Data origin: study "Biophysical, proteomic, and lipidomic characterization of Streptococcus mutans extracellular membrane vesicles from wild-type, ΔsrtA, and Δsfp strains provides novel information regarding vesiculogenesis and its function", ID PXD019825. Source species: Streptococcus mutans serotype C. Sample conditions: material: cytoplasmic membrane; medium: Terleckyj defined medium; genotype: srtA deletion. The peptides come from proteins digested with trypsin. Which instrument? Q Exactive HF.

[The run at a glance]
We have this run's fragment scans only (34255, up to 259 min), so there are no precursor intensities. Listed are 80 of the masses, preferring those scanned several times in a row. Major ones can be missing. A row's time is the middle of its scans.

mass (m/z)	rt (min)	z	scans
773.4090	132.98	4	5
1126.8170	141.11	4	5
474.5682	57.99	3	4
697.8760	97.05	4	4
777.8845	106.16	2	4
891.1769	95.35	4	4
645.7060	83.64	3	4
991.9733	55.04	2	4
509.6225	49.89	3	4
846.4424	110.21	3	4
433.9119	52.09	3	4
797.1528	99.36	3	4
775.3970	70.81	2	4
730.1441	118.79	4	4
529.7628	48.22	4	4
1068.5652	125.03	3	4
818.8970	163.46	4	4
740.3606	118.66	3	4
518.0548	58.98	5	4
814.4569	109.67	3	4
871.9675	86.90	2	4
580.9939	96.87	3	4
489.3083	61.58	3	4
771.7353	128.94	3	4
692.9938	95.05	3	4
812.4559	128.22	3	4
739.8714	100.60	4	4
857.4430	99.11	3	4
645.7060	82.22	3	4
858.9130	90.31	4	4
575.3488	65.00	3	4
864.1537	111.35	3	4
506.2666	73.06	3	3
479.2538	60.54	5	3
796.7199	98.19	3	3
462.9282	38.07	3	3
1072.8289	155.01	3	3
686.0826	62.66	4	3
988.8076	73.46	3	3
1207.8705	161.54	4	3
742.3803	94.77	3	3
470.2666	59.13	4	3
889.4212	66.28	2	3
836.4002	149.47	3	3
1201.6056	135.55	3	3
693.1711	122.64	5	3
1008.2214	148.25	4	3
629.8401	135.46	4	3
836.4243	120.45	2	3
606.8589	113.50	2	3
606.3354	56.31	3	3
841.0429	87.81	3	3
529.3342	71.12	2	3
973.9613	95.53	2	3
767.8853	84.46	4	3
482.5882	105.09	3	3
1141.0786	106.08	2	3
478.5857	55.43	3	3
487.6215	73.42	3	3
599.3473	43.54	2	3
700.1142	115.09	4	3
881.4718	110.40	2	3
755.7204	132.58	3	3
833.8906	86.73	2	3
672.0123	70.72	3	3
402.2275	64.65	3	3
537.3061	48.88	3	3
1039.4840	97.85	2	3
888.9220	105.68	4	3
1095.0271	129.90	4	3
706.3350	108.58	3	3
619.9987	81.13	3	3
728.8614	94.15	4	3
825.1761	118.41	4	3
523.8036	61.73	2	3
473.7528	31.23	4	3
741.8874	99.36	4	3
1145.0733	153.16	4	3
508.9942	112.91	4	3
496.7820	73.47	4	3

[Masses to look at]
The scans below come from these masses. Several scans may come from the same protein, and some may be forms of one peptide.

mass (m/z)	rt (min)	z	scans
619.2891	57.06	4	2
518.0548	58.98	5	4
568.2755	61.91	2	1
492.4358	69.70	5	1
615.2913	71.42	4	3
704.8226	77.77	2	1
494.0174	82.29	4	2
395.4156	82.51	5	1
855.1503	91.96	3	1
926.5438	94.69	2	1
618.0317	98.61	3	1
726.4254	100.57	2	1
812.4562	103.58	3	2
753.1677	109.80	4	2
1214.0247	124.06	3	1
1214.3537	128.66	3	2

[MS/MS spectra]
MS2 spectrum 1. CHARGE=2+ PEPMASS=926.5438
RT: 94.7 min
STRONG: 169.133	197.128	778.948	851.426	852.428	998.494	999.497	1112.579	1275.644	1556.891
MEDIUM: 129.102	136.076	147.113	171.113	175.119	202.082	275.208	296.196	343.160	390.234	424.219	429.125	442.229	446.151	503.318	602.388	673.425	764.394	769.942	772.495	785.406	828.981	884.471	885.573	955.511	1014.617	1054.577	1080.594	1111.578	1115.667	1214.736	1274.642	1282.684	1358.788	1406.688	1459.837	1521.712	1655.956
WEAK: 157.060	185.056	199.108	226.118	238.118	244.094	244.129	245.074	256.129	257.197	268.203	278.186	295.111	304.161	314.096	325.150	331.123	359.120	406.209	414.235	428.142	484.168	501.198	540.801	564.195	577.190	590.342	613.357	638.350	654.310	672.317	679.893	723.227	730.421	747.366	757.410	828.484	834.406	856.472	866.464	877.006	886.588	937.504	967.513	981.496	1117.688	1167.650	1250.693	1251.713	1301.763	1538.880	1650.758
Proposed peptide: VPVPTGSVTELVAVLDKK (prob. 99%)
Assignments: 129.102 [y1-H2O]; 147.113 [y1]; 169.133 [a2]; 171.113 [int VA]; 197.128 [b2]; 199.108 [int PT]; 238.118 [int PTG-H2O]; 244.129 [int DK]; 256.129 [int PTG]; 257.197 [y2-H2O]; 268.203 [a3]; 275.208 [y2]; 278.186 [b3-H2O]; 296.196 [b3]; 343.160 [int PTGS]; 390.234 [y3]; 442.229 [int PTGSV]; 503.318 [y4]; 602.388 [y5]; 638.350 [b7]; 673.425 [y6]; 679.893 [y13 2+]; 730.421 [y14 2+]; 769.942 [y15-H2O 2+]; 772.495 [y7]; 778.948 [y15 2+]; 828.484 [y16 2+]; 828.981 [y16 2+ isotope]; 877.006 [y17 2+]; 885.573 [y8]; 967.513 [b10]; 1014.617 [y9]; 1080.594 [b11]; 1115.667 [y10]; 1214.736 [y11]; 1250.693 [b13]; 1301.763 [y12]; 1358.788 [y13]; 1459.837 [y14]; 1538.880 [y15-H2O]; 1556.891 [y15]; 1655.956 [y16]

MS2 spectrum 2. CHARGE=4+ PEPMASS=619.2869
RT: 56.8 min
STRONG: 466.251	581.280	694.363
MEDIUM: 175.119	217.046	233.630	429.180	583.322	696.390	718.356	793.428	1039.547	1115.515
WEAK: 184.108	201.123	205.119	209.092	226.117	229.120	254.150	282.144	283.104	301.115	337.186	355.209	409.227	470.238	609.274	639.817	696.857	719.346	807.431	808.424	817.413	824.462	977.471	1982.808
Proposed peptide: EGLM(ox)TTIHAYTGDQM(ox)VLDGPHR (prob. 90%)
Assignments: 175.119 [y1]; 201.123 [int LD-CO]; 205.119 [y3 2+]; 229.120 [int LD]; 233.630 [y4 2+]; 282.144 [b3-H2O]; 301.115 [int GDQ]; 409.227 [y3]; 429.180 [b4-H2O]; 466.251 [y4]; 581.280 [y5]; 694.363 [y6]; 793.428 [y7]; 1115.515 [b10-H2O]

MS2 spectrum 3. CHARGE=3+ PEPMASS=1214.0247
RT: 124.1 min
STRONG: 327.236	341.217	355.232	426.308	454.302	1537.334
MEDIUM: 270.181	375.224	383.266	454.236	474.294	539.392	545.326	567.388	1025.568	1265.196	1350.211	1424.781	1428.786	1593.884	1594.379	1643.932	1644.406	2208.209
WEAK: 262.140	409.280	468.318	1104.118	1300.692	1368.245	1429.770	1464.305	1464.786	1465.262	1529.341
Proposed peptide: AIGLVIPELNGKLDGAAQRVPVPTGSVTELVAVLDK (prob. 90%)
Assignments: 262.140 [y2]; 270.181 [int GLV]; 327.236 [a4]; 355.232 [b4]; 375.224 [y3]; 383.266 [int IGLV]; 426.308 [a5]; 454.302 [b5]; 474.294 [y4]; 539.392 [a6]; 545.326 [y5]; 567.388 [b6]; 1104.118 [y22 2+]; 1428.786 [y14]; 1537.334 [y30 2+]; 1593.884 [y31 2+]; 1594.379 [y31 2+ isotope]

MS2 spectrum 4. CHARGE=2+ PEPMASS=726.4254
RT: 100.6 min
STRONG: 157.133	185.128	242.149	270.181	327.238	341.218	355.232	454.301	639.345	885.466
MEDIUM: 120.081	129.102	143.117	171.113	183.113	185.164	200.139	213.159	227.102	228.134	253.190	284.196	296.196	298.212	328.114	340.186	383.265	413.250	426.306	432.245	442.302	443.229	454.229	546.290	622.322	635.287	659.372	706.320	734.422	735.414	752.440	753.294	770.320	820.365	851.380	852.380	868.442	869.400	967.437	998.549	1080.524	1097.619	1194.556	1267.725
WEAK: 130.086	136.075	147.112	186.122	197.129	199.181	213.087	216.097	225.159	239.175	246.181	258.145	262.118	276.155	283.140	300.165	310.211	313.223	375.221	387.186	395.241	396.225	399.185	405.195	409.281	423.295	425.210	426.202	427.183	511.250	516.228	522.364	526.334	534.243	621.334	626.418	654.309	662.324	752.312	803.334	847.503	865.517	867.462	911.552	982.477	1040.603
Proposed peptide: AIGLVIPELNGKLD (prob. 99%)
Assignments: 157.133 [a2]; 185.128 [b2]; 242.149 [b3]; 270.181 [int GLV]; 284.196 [int IGL]; 300.165 [int NGK]; 310.211 [int VIP]; 327.238 [a4]; 340.186 [int IPE]; 355.232 [b4]; 375.221 [y3]; 383.265 [int IGLV]; 413.250 [int LNGK]; 423.295 [int LVIP]; 426.306 [a5]; 432.245 [y4]; 454.229 [int PELN]; 454.301 [b5]; 511.250 [int PELNG]; 546.290 [y5]; 639.345 [int PELNGK]; 659.372 [y6]; 867.462 [y8-H2O]; 868.442 [y8-NH3]; 885.466 [y8]; 998.549 [y9]; 1097.619 [y10]; 1267.725 [y12]

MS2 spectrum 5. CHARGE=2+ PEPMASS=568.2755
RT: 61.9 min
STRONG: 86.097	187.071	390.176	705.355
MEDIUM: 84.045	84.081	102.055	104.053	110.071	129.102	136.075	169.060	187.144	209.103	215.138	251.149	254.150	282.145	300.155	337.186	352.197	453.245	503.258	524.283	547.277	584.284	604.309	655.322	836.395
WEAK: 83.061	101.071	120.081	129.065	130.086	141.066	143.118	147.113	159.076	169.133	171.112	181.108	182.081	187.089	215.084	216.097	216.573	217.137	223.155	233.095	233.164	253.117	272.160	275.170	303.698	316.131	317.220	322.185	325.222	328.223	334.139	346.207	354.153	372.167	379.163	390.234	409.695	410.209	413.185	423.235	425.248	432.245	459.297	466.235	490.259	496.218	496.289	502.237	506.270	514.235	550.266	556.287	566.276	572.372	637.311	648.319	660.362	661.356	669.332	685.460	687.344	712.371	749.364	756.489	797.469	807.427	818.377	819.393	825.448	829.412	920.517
Proposed peptide: EGLMTTIHAY (prob. 99%)
Assignments: 84.045 [imm. E-H2O]; 86.097 [imm. L/I]; 102.055 [a1]; 104.053 [imm. M]; 110.071 [imm. H]; 136.075 [imm. Y]; 143.118 [int GL-CO]; 159.076 [a2]; 169.060 [b2-H2O]; 171.112 [int GL]; 181.108 [int HA-CO]; 182.081 [y1]; 187.071 [b2]; 187.144 [int TI-CO]; 209.103 [int HA]; 215.084 [int MT-H2O]; 215.138 [int TI]; 223.155 [int IH-CO]; 233.095 [int MT]; 251.149 [int IH]; 253.117 [y2]; 272.160 [a3]; 282.145 [b3-H2O]; 300.155 [b3]; 322.185 [int IHA]; 352.197 [int TIH]; 372.167 [y3-H2O]; 390.176 [y3]; 409.695 [y7-H2O 2+]; 413.185 [b4-H2O]; 423.235 [int TIHA]; 453.245 [int TTIH]; 466.235 [y8-H2O 2+]; 503.258 [y4]; 514.235 [b5-H2O]; 604.309 [y5]; 687.344 [y6-H2O]; 705.355 [y6]; 818.377 [y7-H2O]; 836.395 [y7]

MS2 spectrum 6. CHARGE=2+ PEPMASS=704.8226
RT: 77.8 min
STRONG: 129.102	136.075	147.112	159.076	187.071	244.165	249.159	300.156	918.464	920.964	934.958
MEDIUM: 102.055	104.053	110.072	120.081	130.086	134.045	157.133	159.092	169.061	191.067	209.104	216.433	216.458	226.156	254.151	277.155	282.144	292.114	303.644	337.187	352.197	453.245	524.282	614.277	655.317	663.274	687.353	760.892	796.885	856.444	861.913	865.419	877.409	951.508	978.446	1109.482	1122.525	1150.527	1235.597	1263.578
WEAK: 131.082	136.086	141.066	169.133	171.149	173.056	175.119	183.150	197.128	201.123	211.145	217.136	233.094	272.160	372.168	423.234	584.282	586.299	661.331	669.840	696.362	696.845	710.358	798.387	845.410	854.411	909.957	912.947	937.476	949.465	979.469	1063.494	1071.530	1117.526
Against scan 5, this peptide measures about 273.09 Da heavier. The peaks in common include that scan's b2 and b3. Moved by the same mass: scan 5's y3 to 663.274 (y6 here), y5 to 877.409 (y8 here), y6 to 978.446 (y9 here), y7 to 1109.482 (y10 here).
Proposed peptide: EGLMTTIHAYTGD (prob. 99%)
Assignments: 102.055 [a1]; 104.053 [imm. M]; 110.072 [imm. H]; 134.045 [y1]; 136.075 [imm. Y]; 159.076 [a2]; 169.061 [b2-H2O]; 173.056 [y2-H2O]; 187.071 [b2]; 191.067 [y2]; 272.160 [a3]; 282.144 [b3-H2O]; 292.114 [y3]; 300.156 [b3]; 352.197 [int TIH]; 372.168 [int HAY]; 423.234 [int TIHA]; 453.245 [int TTIH]; 663.274 [y6]; 865.419 [b8-H2O]; 877.409 [y8]; 978.446 [y9]; 1109.482 [y10]; 1117.526 [b10]

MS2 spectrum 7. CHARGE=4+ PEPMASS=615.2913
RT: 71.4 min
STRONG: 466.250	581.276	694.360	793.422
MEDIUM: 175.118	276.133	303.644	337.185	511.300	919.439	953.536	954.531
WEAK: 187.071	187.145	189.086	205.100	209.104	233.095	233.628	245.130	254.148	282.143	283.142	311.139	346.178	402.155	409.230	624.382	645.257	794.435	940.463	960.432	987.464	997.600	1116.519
Against scan 2, the neutral mass is about 15.98 Da lighter. The peaks in common include scan 2's y1, y3, y4, y4 2+, y5, y6 and y7.
Proposed peptide: EGLMTTIHAYTGDQM(ox)VLDGPHR (prob. 75%); or EGLM(ox)TTIHAYTGDQMVLDGPHR (prob. 15%)
The peaks do not settle the modification site.
Assignments under the best match: 175.118 [y1]; 187.071 [b2]; 205.100 [int MT-CO]; 209.104 [int HA]; 233.095 [int MT]; 233.628 [y4 2+]; 245.130 [int LM]; 282.143 [b3-H2O]; 346.178 [int LMT]; 409.230 [y3]; 466.250 [y4]; 581.276 [y5]; 694.360 [y6]; 793.422 [y7]; 940.463 [y8]

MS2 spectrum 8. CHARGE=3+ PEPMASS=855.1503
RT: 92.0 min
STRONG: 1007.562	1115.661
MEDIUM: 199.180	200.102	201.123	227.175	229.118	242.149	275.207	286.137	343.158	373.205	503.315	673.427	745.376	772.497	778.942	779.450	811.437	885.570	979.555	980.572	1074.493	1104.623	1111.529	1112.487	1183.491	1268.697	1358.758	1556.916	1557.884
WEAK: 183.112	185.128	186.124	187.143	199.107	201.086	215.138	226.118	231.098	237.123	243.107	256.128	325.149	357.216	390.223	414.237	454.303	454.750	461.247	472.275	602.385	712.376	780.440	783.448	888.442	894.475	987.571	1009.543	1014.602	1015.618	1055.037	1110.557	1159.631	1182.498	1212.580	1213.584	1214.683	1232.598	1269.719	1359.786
Relative to scan 1, this peptide measures about 711.36 Da heavier. The peaks in common include scan 1's y5, y6, y7, y8, y9, y10, y15 and y15 2+. Shifted by that mass: scan 1's b3 to 1007.562 (b10 here).
Proposed peptide: LDGAAQRVPVPTGSVTELVAVLDKK (prob. 99%)
Assignments: 199.107 [int PT]; 200.102 [int AQ]; 201.123 [a2]; 229.118 [b2]; 231.098 [int TE]; 256.128 [int PTG]; 275.207 [y2]; 286.137 [b3]; 343.158 [int PTGS]; 373.205 [y3-NH3]; 454.750 [b9 2+]; 503.315 [y4]; 602.385 [y5]; 673.427 [y6]; 712.376 [b7]; 772.497 [y7]; 778.942 [y15 2+]; 779.450 [y15 2+ isotope]; 783.448 [a8]; 811.437 [b8]; 885.570 [y8]; 1007.562 [b10]; 1014.602 [y9]; 1104.623 [b11]; 1115.661 [y10]; 1556.916 [y15]

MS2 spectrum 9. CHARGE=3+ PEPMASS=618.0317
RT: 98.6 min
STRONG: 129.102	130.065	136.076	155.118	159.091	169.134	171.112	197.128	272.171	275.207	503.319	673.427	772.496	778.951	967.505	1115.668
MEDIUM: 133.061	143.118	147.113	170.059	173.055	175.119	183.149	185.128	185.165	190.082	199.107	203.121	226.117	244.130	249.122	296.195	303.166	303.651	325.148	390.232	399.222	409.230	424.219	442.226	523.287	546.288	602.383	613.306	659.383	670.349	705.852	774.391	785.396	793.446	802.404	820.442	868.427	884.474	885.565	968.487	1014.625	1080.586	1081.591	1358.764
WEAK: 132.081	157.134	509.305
Same neutral mass as scan 1, at another charge, but 4 min later. Shared peaks include that scan's y5, y6, y7, y8, y9, y10, y13 and y15 2+.
Proposed peptide: VPVPTGSVTELVAVLDKK (prob. 99%)
Assignments: 129.102 [y1-H2O]; 143.118 [int VA-CO]; 147.113 [y1]; 169.134 [a2]; 171.112 [int VA]; 197.128 [b2]; 199.107 [int PT]; 244.130 [int DK]; 275.207 [y2]; 296.195 [b3]; 390.232 [y3]; 399.222 [int AVLD]; 442.226 [int PTGSV]; 503.319 [y4]; 602.383 [y5]; 673.427 [y6]; 772.496 [y7]; 778.951 [y15 2+]; 820.442 [b9-H2O]; 885.565 [y8]; 967.505 [b10]; 1014.625 [y9]; 1080.586 [b11]; 1081.591 [b11 isotope]; 1115.668 [y10]; 1358.764 [y13]

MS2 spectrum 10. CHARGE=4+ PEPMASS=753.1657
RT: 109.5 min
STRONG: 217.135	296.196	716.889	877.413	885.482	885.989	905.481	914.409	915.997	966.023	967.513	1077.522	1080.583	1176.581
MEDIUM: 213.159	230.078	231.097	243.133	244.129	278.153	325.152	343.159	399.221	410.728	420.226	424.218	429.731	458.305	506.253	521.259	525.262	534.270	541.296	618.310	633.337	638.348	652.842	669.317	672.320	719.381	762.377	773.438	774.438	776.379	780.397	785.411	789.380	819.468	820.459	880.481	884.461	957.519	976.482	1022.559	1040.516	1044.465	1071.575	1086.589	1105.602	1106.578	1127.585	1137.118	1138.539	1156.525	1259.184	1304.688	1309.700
Against scan 9, this peptide measures about 1157.56 Da heavier. Shared peaks include that scan's b3, b10 and b11. Moved by the same mass: scan 9's y1 to 1304.688 (y12 here).
Proposed peptide: VPVPTGSVTELVAVLDKKVTVDEVNAAMK (prob. 99%)
Assignments: 213.159 [int LV]; 231.097 [int TE]; 243.133 [int EL]; 244.129 [int DK]; 278.153 [y2]; 296.196 [b3]; 325.152 [int EVN-H2O]; 343.159 [int EVN]; 399.221 [int AVLD]; 420.226 [y4]; 534.270 [y5]; 633.337 [y6]; 638.348 [b7]; 652.842 [y12 2+]; 716.889 [y13 2+]; 762.377 [y7]; 820.459 [y23 3+]; 877.413 [y8]; 880.481 [y16 2+]; 905.481 [y26 3+]; 915.997 [y17 2+]; 967.513 [b10]; 976.482 [y9]; 1077.522 [y10]; 1080.583 [b11]; 1086.589 [y20 2+]; 1137.118 [y21 2+]; 1176.581 [y11]; 1304.688 [y12]

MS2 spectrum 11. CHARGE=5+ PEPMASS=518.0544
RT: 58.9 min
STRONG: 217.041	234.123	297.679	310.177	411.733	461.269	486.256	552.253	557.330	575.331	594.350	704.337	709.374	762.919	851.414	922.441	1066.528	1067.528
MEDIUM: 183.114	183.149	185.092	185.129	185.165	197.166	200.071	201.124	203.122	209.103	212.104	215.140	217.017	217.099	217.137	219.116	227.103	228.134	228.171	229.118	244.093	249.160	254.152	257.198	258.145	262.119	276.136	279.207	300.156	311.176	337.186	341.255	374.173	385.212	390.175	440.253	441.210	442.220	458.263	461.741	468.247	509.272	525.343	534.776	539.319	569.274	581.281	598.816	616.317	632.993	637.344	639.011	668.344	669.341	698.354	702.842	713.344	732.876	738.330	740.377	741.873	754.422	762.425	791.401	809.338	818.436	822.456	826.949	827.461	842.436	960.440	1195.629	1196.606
Proposed peptide: EGLMTTIHAYTGDQM(ox)VLDGPHRK (prob. 85%)
Assignments: 297.679 [y5 2+]; 300.156 [b3]; 411.733 [y7 2+]; 442.220 [b8 2+]; 461.269 [y8 2+]; 534.776 [y9 2+]; 594.350 [y5]; 598.816 [y10 2+]; 709.374 [y6]; 822.456 [y7]; 1196.606 [y10]
Apparently also in the isolation window: VKIDTINFQTVKKPETAVQMYK/5 at m/z 517.09, with 228.171 [b2]; 310.177 [y2]; 341.255 [b3]; 557.330 [b5]; 569.274 [y4]; 668.344 [y5]; 1066.528 [y9]

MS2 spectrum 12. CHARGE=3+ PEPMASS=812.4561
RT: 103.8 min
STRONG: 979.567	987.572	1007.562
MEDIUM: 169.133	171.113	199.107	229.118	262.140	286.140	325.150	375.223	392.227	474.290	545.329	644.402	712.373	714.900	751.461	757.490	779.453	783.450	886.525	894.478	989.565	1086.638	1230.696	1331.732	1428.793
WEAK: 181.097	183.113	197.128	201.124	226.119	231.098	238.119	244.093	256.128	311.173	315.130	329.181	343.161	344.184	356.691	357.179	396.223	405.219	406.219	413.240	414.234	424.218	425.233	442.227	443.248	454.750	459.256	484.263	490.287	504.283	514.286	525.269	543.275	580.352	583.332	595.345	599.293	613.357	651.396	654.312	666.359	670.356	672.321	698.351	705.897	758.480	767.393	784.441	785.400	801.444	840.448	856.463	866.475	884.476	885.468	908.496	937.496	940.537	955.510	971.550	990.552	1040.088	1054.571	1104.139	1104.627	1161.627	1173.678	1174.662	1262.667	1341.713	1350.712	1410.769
Relative to scan 8, the neutral mass is about 128.08 Da lighter. Recurring here: scan 8's b2, b3, b7, b9 2+, b10 and b11. Moved by the same mass: that scan's y4 to 375.223 (y3 here), y5 to 474.290 (y4 here), y7 to 644.402 (y6 here), y8 to 757.490 (y7 here), y9 to 886.525 (y8 here).
Proposed peptide: LDGAAQRVPVPTGSVTELVAVLDK (prob. 99%)
Assignments: 169.133 [int VP-CO]; 171.113 [int VA]; 181.097 [int PT-H2O]; 197.128 [int VP]; 199.107 [int PT]; 201.124 [a2]; 229.118 [b2]; 231.098 [int TE]; 238.119 [int PTG-H2O]; 244.093 [int DGA]; 256.128 [int PTG]; 262.140 [y2]; 286.140 [b3]; 315.130 [int DGAA]; 329.181 [a4]; 343.161 [int PTGS]; 344.184 [int TEL]; 356.691 [b7 2+]; 357.179 [b4]; 375.223 [y3]; 406.219 [b8 2+]; 413.240 [int ELVA]; 442.227 [int PTGSV]; 443.248 [int VTEL]; 454.750 [b9 2+]; 474.290 [y4]; 504.283 [b10 2+]; 543.275 [int PTGSVT]; 545.329 [y5]; 644.402 [y6]; 666.359 [b14-H2O 2+]; 705.897 [y14-H2O 2+]; 712.373 [b7]; 714.900 [y14 2+]; 757.490 [y7]; 886.525 [y8]; 908.496 [b9]; 937.496 [b19-NH3 2+]; 940.537 [y18 2+]; 979.567 [a10]; 987.572 [y9]; 989.565 [b10-H2O]; 990.552 [b10-NH3]; 1007.562 [b10]; 1040.088 [y20 2+]; 1086.638 [y10]; 1104.139 [y22 2+]; 1104.627 [b11]; 1161.627 [y23 2+]; 1173.678 [y11]; 1230.696 [y12]; 1262.667 [b13]; 1331.732 [y13]; 1410.769 [y14-H2O]; 1428.793 [y14]

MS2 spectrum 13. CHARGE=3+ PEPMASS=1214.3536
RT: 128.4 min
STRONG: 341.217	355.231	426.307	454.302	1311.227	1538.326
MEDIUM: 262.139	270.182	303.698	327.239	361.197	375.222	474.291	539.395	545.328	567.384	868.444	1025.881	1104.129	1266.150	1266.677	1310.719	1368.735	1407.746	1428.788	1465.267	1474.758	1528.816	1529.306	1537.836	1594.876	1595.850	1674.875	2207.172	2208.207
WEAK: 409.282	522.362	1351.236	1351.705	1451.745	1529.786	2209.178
Against scan 3, this peptide measures about 0.99 Da heavier. The peaks in common include scan 3's b5, b6, y2, y3, y4, y5, y14 and y22 2+. Shifted by that mass, divided by the ion's charge: that scan's y30 2+ to 1537.836.
Proposed peptide: AIGLVIPELN(deam)GKLDGAAQRVPVPTGSVTELVAVLDK (prob. 80%); or AIGLVIPELNGKLDGAAQ(deam)RVPVPTGSVTELVAVLDK (prob. 5%)
The peaks do not settle the modification site.
Assignments under the best match: 262.139 [y2]; 270.182 [int GLV]; 327.239 [a4]; 355.231 [b4]; 375.222 [y3]; 426.307 [a5]; 454.302 [b5]; 474.291 [y4]; 545.328 [y5]; 567.384 [b6]; 1104.129 [y22 2+]; 1428.788 [y14]; 1528.816 [y30-H2O 2+]; 1529.306 [y30-H2O 2+ isotope]; 1537.836 [y30 2+]; 1538.326 [y30 2+ isotope]

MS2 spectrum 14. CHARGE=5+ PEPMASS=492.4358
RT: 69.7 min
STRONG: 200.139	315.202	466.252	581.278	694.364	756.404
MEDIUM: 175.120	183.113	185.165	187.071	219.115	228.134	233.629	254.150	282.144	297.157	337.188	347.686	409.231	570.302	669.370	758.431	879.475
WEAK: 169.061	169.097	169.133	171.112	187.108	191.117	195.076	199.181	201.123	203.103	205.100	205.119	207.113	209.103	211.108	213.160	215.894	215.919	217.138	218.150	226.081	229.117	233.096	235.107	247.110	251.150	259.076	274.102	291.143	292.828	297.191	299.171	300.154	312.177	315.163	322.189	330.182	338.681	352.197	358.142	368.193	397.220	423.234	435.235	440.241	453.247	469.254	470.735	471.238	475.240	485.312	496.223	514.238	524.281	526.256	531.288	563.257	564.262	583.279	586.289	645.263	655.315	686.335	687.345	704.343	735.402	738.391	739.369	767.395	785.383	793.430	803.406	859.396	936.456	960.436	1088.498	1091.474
Compared with scan 2, this peptide measures about 15.98 Da lighter. Shared peaks include that scan's y1, y3, y3 2+, y4, y4 2+, y5, y6 and y7.
Proposed peptide: EGLMTTIHAYTGDQM(ox)VLDGPHR (prob. 90%)
Assignments: 169.061 [b2-H2O]; 175.120 [y1]; 187.071 [b2]; 205.119 [y3 2+]; 233.629 [y4 2+]; 274.102 [int TGD]; 282.144 [b3-H2O]; 291.143 [y5 2+]; 300.154 [b3]; 312.177 [y2]; 338.681 [y6-H2O 2+]; 347.686 [y6 2+]; 352.197 [int TIH]; 397.220 [y7 2+]; 409.231 [y3]; 423.234 [int TIHA]; 453.247 [int TTIH]; 466.252 [y4]; 470.735 [y8 2+]; 471.238 [y8 2+ isotope]; 514.238 [b5-H2O]; 526.256 [y9-NH3 2+]; 581.278 [y5]; 583.279 [y10-H2O 2+]; 694.364 [y6]; 793.430 [y7]; 936.456 [b9-H2O]
Apparently also in the isolation window: NLSVTFFR/2 at m/z 492.27, with 228.134 [b2]; 322.189 [y2]; 469.254 [y3]; 570.302 [y4]; 669.370 [y5]; 756.404 [y6]

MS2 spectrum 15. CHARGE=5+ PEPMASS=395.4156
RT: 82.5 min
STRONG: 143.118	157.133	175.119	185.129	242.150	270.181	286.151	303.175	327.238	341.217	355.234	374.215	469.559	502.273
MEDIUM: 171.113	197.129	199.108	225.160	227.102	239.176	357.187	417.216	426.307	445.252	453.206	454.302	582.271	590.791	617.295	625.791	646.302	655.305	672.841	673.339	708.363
Relative to scan 4, the neutral mass is about 521.21 Da heavier. Recurring here: that scan's b2, b3, b4 and b5.
Proposed peptide: AIGLVIPELNGKLDGAAQR, carrying a calcium ion in place of two protons (+37.947 Da) at an undetermined site (prob. 90%)
Assignments: 143.118 [int IG-CO]; 157.133 [a2]; 171.113 [int IG]; 175.119 [y1]; 185.129 [b2]; 199.108 [int PE-CO]; 227.102 [int PE]; 242.150 [b3]; 270.181 [int GLV]; 286.151 [y2-NH3]; 303.175 [y2]; 327.238 [a4]; 355.234 [b4]; 357.187 [y3-NH3]; 374.215 [y3]; 426.307 [a5]; 445.252 [y4]; 454.302 [b5]; 469.559 [y13 3+]; 502.273 [y5]; 582.271 [y11-NH3 2+]; 590.791 [y11 2+]; 646.302 [y12-H2O 2+]; 655.305 [y12 2+]

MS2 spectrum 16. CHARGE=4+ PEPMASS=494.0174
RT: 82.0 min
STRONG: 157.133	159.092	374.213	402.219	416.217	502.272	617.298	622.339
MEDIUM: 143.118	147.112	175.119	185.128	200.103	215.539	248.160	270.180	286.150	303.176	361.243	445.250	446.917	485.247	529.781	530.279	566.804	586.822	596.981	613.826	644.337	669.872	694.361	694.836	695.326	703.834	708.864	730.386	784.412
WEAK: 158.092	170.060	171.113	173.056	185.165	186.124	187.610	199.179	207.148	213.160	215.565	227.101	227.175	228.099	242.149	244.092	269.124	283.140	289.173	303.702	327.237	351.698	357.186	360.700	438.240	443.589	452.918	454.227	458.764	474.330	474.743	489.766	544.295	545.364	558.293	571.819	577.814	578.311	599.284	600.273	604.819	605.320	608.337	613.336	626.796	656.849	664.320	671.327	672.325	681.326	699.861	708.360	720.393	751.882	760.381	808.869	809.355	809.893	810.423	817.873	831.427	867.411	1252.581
The same neutral mass as scan 15, at another charge and at about the same time. A modification may sit on another residue here, which would move the fragments between the two sites. The peaks in common include that scan's b2, b3, y1, y2, y3, y4 and y5.
Proposed peptide: AIGLVIPELNGKLDGAAQR and a calcium ion in place of two protons (+37.947 Da), position not fixed by the fragments (prob. 90%)
Assignments: 143.118 [int IG-CO]; 157.133 [a2]; 158.092 [y1-NH3]; 171.113 [int IG]; 173.056 [int DG]; 175.119 [y1]; 185.128 [b2]; 185.165 [int LV-CO]; 186.124 [int GK]; 187.610 [y3 2+]; 200.103 [int AQ]; 213.160 [int LV]; 242.149 [b3]; 244.092 [int DGA]; 270.180 [int GLV]; 286.150 [y2-NH3]; 303.176 [y2]; 357.186 [y3-NH3]; 374.213 [y3]; 445.250 [y4]; 485.247 [y5-NH3]; 502.272 [y5]; 571.819 [y11 2+]; 596.981 [y17 3+]; 599.284 [y6-H2O]; 600.273 [y6-NH3]; 613.336 [b12-H2O 2+]; 613.826 [b12-NH3 2+]; 617.298 [y6]; 622.339 [b12 2+]; 669.872 [b13-H2O 2+]; 694.836 [y13-H2O 2+]; 695.326 [y13-NH3 2+]; 703.834 [y13 2+]; 730.386 [y7]; 760.381 [y14 2+]; 831.427 [b8]

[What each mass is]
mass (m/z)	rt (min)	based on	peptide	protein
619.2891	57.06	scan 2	EGLM(ox)TTIHAYTGDQM(ox)VLDGPHR	gapC
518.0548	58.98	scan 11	EGLMTTIHAYTGDQM(ox)VLDGPHRK	gapC
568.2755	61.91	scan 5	EGLMTTIHAY	gapC
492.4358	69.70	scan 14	EGLMTTIHAYTGDQM(ox)VLDGPHR	gapC
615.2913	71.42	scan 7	EGLMTTIHAYTGDQM(ox)VLDGPHR (site uncertain)	gapC
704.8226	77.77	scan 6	EGLMTTIHAYTGD	gapC
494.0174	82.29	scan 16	AIGLVIPELNGKLDGAAQR with a calcium ion in place of two protons (+37.947 Da) (unlocalised)	gapC
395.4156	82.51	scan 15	AIGLVIPELNGKLDGAAQR with a calcium ion in place of two protons (+37.947 Da); the site is not settled	gapC
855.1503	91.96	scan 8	LDGAAQRVPVPTGSVTELVAVLDKK	gapC
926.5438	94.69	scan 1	VPVPTGSVTELVAVLDKK	gapC
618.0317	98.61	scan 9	VPVPTGSVTELVAVLDKK	gapC
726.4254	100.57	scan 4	AIGLVIPELNGKLD	gapC
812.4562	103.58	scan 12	LDGAAQRVPVPTGSVTELVAVLDK	gapC
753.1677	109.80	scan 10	VPVPTGSVTELVAVLDKKVTVDEVNAAMK	gapC
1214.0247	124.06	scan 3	AIGLVIPELNGKLDGAAQRVPVPTGSVTELVAVLDK	gapC
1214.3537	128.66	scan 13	AIGLVIPELN(deam)GKLDGAAQRVPVPTGSVTELVAVLDK (site uncertain)	gapC

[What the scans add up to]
- Scans 1, 2, 3, 4, 5, 6, 7, 8, 9, 10, 11, 12, 13, 14, 15 and 16: 11 peptides of Glyceraldehyde-3-phosphate dehydrogenase (gapC, Q8DVV3). These scans cover residues 173-195 and 218-265 of its 337 residues.